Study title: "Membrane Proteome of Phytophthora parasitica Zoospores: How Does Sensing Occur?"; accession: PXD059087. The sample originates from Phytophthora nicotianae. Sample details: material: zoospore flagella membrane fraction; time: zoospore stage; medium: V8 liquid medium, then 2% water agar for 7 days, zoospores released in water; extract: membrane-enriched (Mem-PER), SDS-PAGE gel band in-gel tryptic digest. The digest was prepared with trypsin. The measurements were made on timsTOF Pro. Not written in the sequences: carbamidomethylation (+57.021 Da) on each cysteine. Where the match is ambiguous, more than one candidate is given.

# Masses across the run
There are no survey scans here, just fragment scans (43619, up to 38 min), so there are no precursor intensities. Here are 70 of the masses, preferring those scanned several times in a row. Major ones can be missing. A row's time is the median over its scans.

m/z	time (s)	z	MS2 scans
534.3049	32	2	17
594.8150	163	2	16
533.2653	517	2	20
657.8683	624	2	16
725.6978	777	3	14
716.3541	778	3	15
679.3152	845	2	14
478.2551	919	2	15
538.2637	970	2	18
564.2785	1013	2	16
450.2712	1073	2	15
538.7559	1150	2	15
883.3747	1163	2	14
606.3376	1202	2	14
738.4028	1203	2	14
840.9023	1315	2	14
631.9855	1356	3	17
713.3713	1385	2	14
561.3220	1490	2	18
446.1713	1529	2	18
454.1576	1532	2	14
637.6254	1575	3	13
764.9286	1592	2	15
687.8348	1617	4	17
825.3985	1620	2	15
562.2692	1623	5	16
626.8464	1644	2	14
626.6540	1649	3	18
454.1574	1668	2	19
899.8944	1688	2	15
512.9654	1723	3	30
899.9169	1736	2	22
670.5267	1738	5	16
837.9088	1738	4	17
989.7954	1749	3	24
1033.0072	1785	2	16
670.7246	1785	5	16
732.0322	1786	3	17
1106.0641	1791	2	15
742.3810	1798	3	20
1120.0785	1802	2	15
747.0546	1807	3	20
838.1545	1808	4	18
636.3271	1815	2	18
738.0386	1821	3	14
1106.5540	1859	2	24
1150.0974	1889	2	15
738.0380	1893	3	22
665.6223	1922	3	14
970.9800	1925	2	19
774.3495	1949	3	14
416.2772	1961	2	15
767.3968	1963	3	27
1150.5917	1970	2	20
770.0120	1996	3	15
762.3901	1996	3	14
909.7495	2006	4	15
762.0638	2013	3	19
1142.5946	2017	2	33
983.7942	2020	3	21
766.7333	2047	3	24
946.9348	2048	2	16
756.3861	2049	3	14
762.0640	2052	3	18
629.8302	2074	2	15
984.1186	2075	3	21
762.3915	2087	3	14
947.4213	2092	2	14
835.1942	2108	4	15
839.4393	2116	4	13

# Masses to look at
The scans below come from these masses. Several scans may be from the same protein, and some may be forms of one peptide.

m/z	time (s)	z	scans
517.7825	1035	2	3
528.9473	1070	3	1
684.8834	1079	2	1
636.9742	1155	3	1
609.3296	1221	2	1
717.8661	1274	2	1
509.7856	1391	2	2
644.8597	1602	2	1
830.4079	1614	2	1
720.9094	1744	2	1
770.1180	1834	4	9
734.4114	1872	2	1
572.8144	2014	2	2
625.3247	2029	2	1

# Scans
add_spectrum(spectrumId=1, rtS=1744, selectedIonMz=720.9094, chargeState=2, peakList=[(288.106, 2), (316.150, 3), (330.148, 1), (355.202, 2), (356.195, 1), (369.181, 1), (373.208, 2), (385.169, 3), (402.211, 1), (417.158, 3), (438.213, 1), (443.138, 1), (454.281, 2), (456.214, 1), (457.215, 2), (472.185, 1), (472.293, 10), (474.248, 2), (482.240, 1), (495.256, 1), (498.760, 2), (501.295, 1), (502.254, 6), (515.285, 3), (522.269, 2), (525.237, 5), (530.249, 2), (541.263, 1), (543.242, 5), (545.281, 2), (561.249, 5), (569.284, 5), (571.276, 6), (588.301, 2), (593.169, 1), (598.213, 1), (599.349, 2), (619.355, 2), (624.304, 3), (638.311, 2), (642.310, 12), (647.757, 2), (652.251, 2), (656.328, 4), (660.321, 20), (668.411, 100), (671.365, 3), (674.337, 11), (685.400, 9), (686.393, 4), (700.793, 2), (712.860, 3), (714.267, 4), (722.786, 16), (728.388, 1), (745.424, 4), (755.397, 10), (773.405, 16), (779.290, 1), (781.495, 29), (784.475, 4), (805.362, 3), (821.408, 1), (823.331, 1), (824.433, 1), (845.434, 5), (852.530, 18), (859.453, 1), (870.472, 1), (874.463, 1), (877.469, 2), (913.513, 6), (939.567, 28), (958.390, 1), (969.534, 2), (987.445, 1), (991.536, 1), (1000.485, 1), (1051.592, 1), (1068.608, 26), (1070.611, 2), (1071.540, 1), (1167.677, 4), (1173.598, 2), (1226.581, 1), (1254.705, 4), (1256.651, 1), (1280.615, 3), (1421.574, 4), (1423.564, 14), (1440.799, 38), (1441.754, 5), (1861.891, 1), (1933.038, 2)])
Suggested sequence: VSSVESAIPVPTVR
Est. probability: 99%
Alternatives: none close
From: DUF4145 domain-containing protein (L915_13627, W2GEV1)
Marked peaks:
668.411	y(6)
781.495	y(7)
939.567	y(9)
1068.608	y(10)
660.321	b(7)
852.530	y(8)
773.405	b(8)
642.310	b(7)-18
472.293	y(4)
755.397	b(8)-18
502.254	b(5)
571.276	b(6)-18
1254.705	y(12)
1167.677	y(11)
671.365	y(13)^2
316.150	int. SVE
373.208	b(4)
969.534	b(10)
355.202	b(4)-18
454.281	y(4)-18
619.355	y(12)-17^2
1051.592	y(10)-17
870.472	b(9)

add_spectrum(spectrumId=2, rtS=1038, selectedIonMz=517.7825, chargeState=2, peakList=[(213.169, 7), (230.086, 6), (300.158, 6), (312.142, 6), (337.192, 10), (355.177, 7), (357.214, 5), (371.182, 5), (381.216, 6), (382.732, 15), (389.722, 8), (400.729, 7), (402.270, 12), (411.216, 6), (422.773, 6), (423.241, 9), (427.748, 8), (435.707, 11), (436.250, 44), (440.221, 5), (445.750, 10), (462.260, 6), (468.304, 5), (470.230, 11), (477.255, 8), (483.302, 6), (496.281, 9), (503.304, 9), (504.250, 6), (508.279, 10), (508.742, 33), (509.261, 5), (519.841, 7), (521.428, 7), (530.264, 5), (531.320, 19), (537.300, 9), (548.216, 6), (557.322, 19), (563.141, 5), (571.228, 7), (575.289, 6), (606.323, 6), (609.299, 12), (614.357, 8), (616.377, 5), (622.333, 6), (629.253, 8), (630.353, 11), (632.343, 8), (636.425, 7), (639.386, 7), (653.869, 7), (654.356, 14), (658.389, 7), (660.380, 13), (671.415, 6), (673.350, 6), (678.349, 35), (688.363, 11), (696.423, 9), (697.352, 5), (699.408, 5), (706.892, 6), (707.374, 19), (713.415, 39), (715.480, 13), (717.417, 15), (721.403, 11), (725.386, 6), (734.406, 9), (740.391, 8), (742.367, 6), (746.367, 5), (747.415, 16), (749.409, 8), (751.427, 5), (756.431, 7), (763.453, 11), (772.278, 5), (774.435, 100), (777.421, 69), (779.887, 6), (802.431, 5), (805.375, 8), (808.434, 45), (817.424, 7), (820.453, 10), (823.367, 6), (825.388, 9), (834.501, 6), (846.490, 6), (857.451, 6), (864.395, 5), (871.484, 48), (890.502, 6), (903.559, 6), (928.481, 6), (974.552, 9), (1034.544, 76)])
Suggested sequence: SGIVM(+15.99)AIAEK
Est. probability: 90%
Alternatives: none close
From: Uncharacterized protein (L917_07672, W2LC37)
Marked peaks:
777.421	y(7)
678.349	y(6)
531.320	y(5)
660.380	a(7)
688.363	b(7)
445.750	y(8)^2
575.289	b(6)
504.250	b(5)
890.502	y(8)
509.261	prec-17^2
357.214	b(4)

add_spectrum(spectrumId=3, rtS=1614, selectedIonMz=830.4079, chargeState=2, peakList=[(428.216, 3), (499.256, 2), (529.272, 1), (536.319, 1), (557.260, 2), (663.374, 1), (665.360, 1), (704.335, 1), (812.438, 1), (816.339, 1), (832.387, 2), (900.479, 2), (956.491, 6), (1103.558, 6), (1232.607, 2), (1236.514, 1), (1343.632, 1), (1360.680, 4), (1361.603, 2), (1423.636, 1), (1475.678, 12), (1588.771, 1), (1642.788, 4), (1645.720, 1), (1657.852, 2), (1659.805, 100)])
Suggested sequence: AIDQEFGSFENFKK
Est. probability: 99%
Alternatives: none close
From: Superoxide dismutase [Fe] (L914_17221, W2MI28)
Marked peaks:
1659.805	prec
1475.678	y(12)
956.491	y(8)
1103.558	y(9)
1360.680	y(11)
428.216	b(4)
557.260	b(5)
1232.607	y(10)
1343.632	y(11)-17
536.319	y(4)
1588.771	y(13)
665.360	y(5)
812.438	y(6)
704.335	b(6)

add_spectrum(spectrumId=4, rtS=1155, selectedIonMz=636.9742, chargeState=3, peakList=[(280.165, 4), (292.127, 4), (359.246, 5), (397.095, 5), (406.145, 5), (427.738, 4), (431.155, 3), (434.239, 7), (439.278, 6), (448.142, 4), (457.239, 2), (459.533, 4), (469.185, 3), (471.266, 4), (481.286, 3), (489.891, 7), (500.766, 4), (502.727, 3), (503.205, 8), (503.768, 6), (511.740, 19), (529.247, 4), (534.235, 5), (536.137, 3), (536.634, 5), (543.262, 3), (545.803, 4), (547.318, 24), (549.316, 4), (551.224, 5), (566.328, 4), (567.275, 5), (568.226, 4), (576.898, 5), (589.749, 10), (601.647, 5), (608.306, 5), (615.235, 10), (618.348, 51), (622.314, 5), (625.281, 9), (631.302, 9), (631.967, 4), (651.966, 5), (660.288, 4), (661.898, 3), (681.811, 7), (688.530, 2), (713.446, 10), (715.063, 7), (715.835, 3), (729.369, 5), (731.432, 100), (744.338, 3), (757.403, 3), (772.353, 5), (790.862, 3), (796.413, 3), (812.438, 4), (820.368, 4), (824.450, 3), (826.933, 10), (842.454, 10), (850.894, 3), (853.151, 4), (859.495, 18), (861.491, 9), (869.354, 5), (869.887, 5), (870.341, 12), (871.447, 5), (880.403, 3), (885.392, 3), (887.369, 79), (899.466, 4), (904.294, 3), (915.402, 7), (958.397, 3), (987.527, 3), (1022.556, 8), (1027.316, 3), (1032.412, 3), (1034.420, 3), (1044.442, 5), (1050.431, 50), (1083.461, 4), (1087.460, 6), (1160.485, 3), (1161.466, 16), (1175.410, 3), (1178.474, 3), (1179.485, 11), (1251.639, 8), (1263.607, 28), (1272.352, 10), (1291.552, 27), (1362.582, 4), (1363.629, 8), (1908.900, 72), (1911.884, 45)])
Suggested sequence: GYVHSNNDYQLAIEASK
Est. probability: 90%
Alternatives: none close
From: DUF4145 domain-containing protein (L915_13627, W2GEV1)
Marked peaks:
731.432	y(7)
887.369	b(8)
618.348	y(6)
1050.431	b(9)
859.495	y(8)
1161.466	b(10)-17
870.341	b(8)-17
589.749	b(10)^2
631.302	prec-17^3
1022.556	y(9)
681.811	b(12)^2
869.354	b(8)-18
1160.485	b(10)-18
1032.412	b(9)-18
431.155	int. SNND

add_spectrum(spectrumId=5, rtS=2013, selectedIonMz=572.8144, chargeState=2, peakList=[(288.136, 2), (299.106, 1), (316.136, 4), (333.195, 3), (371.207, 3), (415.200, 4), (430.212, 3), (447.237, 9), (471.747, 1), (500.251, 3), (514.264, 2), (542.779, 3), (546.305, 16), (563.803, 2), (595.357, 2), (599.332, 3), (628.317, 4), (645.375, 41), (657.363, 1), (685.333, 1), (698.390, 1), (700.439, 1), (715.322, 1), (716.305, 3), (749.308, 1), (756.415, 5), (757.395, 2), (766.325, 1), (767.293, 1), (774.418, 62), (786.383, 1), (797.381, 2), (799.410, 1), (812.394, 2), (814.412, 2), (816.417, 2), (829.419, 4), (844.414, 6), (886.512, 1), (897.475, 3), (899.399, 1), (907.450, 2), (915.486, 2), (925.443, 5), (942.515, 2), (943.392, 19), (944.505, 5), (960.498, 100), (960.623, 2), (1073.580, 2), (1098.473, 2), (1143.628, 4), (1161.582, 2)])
Suggested sequence: AIWEVVNWK
Est. probability: 99%
Alternatives: none close
From: Superoxide dismutase [Fe] (L914_17221, W2MI28)
Marked peaks:
960.498	y(7)
774.418	y(6)
645.375	y(5)
546.305	y(4)
447.237	y(3)
415.200	int. WEV
333.195	y(2)
500.251	b(4)
371.207	b(3)
430.212	y(3)-17
757.395	y(6)-17
563.803	prec-18^2
1073.580	y(8)
471.747	y(7)-18^2
698.390	b(6)

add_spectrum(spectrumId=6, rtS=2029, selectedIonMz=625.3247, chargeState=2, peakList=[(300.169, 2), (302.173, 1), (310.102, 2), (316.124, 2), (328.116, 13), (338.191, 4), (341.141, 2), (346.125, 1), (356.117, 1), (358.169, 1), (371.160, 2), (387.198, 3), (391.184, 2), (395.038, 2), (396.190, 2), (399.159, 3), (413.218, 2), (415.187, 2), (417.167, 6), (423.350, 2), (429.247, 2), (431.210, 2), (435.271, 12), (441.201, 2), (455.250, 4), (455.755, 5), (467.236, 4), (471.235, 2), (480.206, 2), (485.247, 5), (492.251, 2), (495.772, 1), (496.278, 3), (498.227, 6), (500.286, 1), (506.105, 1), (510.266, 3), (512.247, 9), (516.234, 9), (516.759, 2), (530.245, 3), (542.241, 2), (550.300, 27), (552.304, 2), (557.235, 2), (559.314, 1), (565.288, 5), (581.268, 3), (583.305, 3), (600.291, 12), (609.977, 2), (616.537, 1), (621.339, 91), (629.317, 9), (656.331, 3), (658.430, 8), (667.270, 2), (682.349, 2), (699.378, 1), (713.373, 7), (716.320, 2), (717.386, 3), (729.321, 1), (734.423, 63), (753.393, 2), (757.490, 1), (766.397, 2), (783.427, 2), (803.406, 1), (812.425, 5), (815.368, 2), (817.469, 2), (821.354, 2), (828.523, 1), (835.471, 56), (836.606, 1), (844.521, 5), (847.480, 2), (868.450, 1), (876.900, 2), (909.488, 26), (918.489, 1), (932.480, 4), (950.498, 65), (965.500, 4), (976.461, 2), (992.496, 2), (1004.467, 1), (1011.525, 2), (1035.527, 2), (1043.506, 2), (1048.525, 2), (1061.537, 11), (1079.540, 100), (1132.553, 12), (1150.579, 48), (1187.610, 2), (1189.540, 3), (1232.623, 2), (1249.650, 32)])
Suggested sequence: VAEDTLADFLR
Est. probability: 99%
Alternatives: none close
From: Uncharacterized protein (L917_07672, W2LC37)
Marked peaks:
1079.540	y(9)
621.339	y(5)
950.498	y(8)
734.423	y(6)
835.471	y(7)
1150.579	y(10)
1249.650	prec
550.300	y(4)
328.116	int. EDT-18
435.271	y(3)
1061.537	y(9)-18
516.234	b(5)
629.317	b(6)
498.227	b(5)-18
932.480	y(8)-18
467.236	y(8)-17^2
415.187	b(4)
682.349	b(7)-18
346.125	int. EDT

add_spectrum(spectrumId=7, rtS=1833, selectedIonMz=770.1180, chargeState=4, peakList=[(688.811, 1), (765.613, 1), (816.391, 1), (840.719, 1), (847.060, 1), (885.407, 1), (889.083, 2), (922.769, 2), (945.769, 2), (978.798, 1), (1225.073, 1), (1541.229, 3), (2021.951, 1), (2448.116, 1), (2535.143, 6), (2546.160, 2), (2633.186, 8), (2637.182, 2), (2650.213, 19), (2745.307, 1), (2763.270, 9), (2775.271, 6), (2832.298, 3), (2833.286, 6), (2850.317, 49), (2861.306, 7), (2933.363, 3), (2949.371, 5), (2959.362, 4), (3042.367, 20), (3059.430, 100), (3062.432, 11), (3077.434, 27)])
Suggested sequence: not identified

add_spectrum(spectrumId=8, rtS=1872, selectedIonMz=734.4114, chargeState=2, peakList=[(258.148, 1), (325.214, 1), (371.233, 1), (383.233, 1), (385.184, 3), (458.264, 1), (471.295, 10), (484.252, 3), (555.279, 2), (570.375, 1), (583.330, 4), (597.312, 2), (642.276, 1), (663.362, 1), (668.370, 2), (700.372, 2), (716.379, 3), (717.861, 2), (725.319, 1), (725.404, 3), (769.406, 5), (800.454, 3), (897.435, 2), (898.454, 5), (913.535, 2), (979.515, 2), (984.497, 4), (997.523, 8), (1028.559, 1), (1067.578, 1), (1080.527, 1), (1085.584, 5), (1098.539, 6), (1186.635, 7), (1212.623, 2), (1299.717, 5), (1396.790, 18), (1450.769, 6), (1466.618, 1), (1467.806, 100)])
Suggested sequence: APLTGDLTEVPGIGK
Est. probability: 99%
Alternatives: none close
From: Uncharacterized protein (L917_07672, W2LC37)
Marked peaks:
1467.806	prec
1396.790	y(14)
471.295	y(5)
997.523	b(10)
1186.635	y(12)
1085.584	y(11)
769.406	b(8)
898.454	b(9)
1299.717	y(13)
800.454	y(8)
725.404	prec-18^2
555.279	b(6)
668.370	b(7)
979.515	b(10)-18
913.535	y(9)
383.233	b(4)
1028.559	y(10)
1067.578	y(11)-18

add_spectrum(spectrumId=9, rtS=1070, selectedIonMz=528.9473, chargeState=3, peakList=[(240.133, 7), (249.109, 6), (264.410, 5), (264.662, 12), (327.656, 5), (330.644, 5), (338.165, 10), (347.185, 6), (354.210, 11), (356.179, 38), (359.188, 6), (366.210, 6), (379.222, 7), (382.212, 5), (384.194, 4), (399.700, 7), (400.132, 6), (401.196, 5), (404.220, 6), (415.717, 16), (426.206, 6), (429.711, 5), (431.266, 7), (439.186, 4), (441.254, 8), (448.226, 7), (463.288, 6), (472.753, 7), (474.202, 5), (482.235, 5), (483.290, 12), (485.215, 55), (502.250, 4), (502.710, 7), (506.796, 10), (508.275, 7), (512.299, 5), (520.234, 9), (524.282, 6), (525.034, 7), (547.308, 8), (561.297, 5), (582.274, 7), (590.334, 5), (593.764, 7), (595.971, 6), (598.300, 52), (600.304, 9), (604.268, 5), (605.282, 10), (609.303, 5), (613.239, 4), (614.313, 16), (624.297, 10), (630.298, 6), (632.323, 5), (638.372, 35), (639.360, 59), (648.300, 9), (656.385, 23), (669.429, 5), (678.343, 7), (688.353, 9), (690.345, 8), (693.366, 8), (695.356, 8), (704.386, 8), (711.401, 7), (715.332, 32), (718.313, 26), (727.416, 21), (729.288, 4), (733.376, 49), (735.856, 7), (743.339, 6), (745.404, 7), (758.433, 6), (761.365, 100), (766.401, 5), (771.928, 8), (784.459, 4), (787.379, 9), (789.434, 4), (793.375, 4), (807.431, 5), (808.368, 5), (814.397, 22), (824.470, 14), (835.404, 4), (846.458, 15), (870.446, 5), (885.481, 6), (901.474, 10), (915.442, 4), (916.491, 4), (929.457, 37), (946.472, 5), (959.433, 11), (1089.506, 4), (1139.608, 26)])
Suggested sequence: AFHELYPAQPANVK
Est. probability: 99%
Alternatives: none close
From: Uncharacterized protein (AM588_10006459, A0A0W8DLH8)
Marked peaks:
761.365	b(6)
639.360	y(6)-17
485.215	b(4)
598.300	b(5)
733.376	a(6)
356.179	b(3)
929.457	b(8)
656.385	y(6)
727.416	y(7)
824.470	y(8)
264.662	y(5)^2
338.165	b(3)-18
431.266	y(4)
743.339	b(6)-18
404.220	y(8)-17^2
807.431	y(8)-17
382.212	int. PANV
429.711	b(7)^2

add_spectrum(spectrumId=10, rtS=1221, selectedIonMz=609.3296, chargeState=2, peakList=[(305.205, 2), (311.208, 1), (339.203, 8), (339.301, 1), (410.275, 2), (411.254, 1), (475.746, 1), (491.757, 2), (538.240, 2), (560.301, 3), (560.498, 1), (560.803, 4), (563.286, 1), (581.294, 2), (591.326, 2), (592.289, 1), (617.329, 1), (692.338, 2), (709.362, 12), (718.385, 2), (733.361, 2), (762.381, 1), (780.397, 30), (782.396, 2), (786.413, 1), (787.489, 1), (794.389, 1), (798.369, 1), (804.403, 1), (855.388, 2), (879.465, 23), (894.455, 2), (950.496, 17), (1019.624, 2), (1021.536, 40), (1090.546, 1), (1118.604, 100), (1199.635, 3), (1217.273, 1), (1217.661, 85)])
Suggested sequence: VPAAVAQE(+14.02)FSGK
Est. probability: 80%
Alternatives: none close
From: Uncharacterized protein (AM588_10006459, A0A0W8DLH8), if the peptide is right
Marked peaks:
1118.604	y(11)
1217.661	prec
1021.536	y(10)
780.397	y(7)
879.465	y(8)
950.496	y(9)
709.362	y(6)
339.203	b(4)
581.294	y(5)
692.338	y(6)-17
762.381	y(7)-18
475.746	y(9)^2
563.286	y(5)-18
311.208	a(4)

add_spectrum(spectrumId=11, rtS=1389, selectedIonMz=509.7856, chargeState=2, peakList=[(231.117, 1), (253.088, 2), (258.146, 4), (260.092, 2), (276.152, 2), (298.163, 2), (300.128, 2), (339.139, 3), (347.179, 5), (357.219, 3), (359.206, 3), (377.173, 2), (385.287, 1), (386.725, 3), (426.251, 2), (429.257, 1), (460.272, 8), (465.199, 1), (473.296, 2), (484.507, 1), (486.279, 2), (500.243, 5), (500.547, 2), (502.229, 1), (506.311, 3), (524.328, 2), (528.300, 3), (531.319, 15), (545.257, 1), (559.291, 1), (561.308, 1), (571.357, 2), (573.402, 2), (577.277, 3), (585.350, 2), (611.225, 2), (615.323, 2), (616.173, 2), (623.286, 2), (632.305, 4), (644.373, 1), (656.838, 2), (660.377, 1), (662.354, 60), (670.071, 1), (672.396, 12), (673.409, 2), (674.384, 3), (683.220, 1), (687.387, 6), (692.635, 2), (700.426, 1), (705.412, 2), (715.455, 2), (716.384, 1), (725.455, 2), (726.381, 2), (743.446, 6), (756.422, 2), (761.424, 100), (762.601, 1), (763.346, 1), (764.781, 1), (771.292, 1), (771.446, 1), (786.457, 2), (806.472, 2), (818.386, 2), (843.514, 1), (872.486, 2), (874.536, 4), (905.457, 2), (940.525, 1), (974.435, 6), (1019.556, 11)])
Compared with scan 2, the neutral mass is about 15.99 Da lighter. The peaks in common include scan 2's b(4) and y(5). Shifted by that mass: scan 2's b(6) to 559.291, y(6) to 662.354, y(7) to 761.424.
Suggested sequence: SGIVMAIAEK
Est. probability: 99%
Alternatives: none close
From: Uncharacterized protein (L917_07672, W2LC37)
Marked peaks:
761.424	y(7)
662.354	y(6)
531.319	y(5)
460.272	y(4)
258.146	b(3)
357.219	b(4)
276.152	y(2)
559.291	b(6)
231.117	int. VM

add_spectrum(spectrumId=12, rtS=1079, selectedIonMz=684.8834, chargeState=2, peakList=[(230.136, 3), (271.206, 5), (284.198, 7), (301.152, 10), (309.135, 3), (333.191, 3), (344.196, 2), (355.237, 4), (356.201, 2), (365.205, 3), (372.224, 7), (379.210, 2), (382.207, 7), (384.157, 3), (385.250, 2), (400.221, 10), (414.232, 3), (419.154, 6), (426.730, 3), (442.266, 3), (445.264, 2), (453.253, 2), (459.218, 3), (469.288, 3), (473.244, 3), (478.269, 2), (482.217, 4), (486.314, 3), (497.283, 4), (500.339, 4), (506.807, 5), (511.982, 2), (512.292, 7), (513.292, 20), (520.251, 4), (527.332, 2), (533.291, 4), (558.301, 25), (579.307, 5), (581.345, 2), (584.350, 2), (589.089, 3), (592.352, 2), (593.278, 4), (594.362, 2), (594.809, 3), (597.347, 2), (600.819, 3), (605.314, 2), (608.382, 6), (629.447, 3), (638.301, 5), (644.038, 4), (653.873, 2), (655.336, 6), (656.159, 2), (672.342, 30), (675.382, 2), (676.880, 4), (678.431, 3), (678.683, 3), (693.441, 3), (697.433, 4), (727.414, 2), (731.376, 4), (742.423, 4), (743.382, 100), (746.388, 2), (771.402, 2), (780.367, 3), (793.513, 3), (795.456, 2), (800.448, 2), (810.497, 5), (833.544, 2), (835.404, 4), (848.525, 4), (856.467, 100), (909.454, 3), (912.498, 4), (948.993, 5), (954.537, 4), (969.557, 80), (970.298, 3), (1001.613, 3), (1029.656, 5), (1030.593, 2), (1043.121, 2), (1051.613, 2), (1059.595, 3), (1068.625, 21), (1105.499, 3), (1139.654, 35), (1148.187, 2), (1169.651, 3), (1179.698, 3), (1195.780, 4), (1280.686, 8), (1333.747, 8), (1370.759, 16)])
Suggested sequence: TQAVLIANPQSAR
Est. probability: 99%
Alternatives: none close
From: ATP phosphoribosyltransferase (AM588_10003042, A0A0W8CYG2)
Marked peaks:
856.467	y(8)
743.382	y(7)
969.557	y(9)
1139.654	y(11)
672.342	y(6)
558.301	y(5)
1068.625	y(10)
301.152	b(3)
400.221	b(4)
372.224	a(4)
382.207	b(4)-18
284.198	int. AVL
608.382	b(6)-18
697.433	b(7)
333.191	y(3)

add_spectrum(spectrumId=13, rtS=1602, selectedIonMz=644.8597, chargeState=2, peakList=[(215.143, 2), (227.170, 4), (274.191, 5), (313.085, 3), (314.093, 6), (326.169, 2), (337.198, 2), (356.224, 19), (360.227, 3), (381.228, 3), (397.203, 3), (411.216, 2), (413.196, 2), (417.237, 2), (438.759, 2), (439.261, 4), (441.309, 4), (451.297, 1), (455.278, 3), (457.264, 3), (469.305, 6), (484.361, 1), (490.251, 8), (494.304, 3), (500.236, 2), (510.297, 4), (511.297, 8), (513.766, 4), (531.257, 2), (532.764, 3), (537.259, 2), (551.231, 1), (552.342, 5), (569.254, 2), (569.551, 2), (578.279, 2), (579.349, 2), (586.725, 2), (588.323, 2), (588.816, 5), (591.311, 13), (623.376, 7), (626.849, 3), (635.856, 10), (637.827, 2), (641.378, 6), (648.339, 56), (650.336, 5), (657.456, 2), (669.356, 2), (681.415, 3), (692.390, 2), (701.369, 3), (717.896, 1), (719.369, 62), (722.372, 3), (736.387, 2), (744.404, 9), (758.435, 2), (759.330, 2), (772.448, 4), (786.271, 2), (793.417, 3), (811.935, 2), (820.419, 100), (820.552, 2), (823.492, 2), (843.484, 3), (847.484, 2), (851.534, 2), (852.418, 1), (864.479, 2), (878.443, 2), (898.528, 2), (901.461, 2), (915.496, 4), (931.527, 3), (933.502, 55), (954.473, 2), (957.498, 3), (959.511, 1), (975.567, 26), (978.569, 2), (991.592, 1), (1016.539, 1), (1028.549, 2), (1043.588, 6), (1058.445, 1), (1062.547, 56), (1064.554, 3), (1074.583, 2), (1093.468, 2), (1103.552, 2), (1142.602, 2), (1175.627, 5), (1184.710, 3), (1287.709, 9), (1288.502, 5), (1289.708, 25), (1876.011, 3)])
Suggested sequence: LLELTAGTTDVR
Est. probability: 99%
Alternatives: none close
From: PH domain-containing protein (AM587_10014199, W2KA32)
Marked peaks:
820.419	y(8)
719.369	y(7)
648.339	y(6)
1062.547	y(10)
933.502	y(9)
356.224	b(3)
591.311	y(5)
635.856	prec-18^2
623.376	b(6)-18
469.305	b(4)
641.378	b(6)
552.342	b(5)-18
274.191	y(2)
1175.627	y(11)
915.496	y(9)-18
441.309	a(4)
701.369	y(7)-18
457.264	int. LELT
588.323	y(11)^2
451.297	b(4)-18

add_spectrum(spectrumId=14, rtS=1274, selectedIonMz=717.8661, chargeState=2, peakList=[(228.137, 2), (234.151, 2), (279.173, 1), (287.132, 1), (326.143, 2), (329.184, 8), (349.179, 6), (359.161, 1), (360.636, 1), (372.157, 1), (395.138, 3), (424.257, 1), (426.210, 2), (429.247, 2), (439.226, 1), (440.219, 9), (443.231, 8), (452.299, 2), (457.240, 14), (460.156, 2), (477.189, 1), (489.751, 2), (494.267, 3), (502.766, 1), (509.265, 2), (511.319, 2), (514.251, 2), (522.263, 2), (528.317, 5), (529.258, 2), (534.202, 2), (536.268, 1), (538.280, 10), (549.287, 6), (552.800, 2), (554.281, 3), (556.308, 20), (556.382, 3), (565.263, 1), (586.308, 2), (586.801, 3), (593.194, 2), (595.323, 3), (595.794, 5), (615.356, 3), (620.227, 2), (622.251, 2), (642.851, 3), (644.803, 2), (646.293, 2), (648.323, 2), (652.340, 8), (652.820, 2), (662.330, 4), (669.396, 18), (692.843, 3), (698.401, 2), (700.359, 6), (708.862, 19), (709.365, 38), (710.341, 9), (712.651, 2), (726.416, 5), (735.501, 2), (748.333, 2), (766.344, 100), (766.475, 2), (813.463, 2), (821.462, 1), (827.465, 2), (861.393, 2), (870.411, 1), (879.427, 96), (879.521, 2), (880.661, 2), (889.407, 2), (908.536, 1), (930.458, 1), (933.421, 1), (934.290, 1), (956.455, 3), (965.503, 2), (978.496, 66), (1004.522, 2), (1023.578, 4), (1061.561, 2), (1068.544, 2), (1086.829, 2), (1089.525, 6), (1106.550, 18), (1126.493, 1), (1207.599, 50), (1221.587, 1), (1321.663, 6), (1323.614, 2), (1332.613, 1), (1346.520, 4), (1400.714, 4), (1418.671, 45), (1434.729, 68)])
Suggested sequence: LNTQVIGCSIDSK
Est. probability: 99%
Alternatives: none close
From: DNA polymerase (AM587_10017749, A0A0W8BZH2)
Marked peaks:
766.344	y(7)
879.427	y(8)
1434.729	prec
978.496	y(9)
1207.599	y(11)
709.365	prec-17^2
556.308	b(5)
708.862	prec-18^2
669.396	b(6)
1106.550	y(10)
457.240	b(4)
440.219	y(8)^2
329.184	b(3)
1089.525	y(10)-17
1321.663	y(12)
549.287	y(5)
595.794	y(11)-17^2
528.317	a(5)
726.416	b(7)
956.455	b(9)-17
429.247	a(4)
652.820	y(12)-17^2
1068.544	b(10)-18
228.137	b(2)
489.751	y(9)^2
748.333	y(7)-18
439.226	b(4)-18

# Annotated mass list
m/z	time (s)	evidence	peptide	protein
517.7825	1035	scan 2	SGIVM(+15.99)AIAEK	Uncharacterized protein (W2LC37)
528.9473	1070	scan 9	AFHELYPAQPANVK	Uncharacterized protein (A0A0W8DLH8)
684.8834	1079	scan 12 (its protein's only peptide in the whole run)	TQAVLIANPQSAR	ATP phosphoribosyltransferase (A0A0W8CYG2) (rests on one peptide)
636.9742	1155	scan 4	GYVHSNNDYQLAIEASK	DUF4145 domain-containing protein (W2GEV1)
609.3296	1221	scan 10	VPAAVAQE(+14.02)FSGK (uncertain)	Uncharacterized protein (A0A0W8DLH8), if the peptide is right
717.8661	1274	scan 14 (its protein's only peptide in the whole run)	LNTQVIGCSIDSK	DNA polymerase (A0A0W8BZH2) (rests on one peptide)
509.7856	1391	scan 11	SGIVMAIAEK	Uncharacterized protein (W2LC37)
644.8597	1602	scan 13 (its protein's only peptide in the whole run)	LLELTAGTTDVR	PH domain-containing protein (W2KA32) (rests on one peptide)
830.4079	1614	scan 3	AIDQEFGSFENFKK	Superoxide dismutase [Fe] (W2MI28)
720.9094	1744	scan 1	VSSVESAIPVPTVR	DUF4145 domain-containing protein (W2GEV1)
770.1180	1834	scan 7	not assigned	-
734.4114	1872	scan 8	APLTGDLTEVPGIGK	Uncharacterized protein (W2LC37)
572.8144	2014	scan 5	AIWEVVNWK	Superoxide dismutase [Fe] (W2MI28)
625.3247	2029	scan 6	VAEDTLADFLR	Uncharacterized protein (W2LC37)

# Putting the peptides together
- Scans 1 and 4: 2 peptides of DUF4145 domain-containing protein (L915_13627, W2GEV1). These scans cover residues 22-38 and 59-72 of its 134 residues.
- Scans 2, 6, 8 and 11: 3 peptides of Uncharacterized protein (L917_07672, W2LC37). These scans cover residues 12-37 and 101-110 of its 125 residues.
- Scans 3 and 5: 2 peptides of Superoxide dismutase [Fe] (L914_17221, W2MI28). These scans cover residues 119-132 and 201-209 of its 302 residues.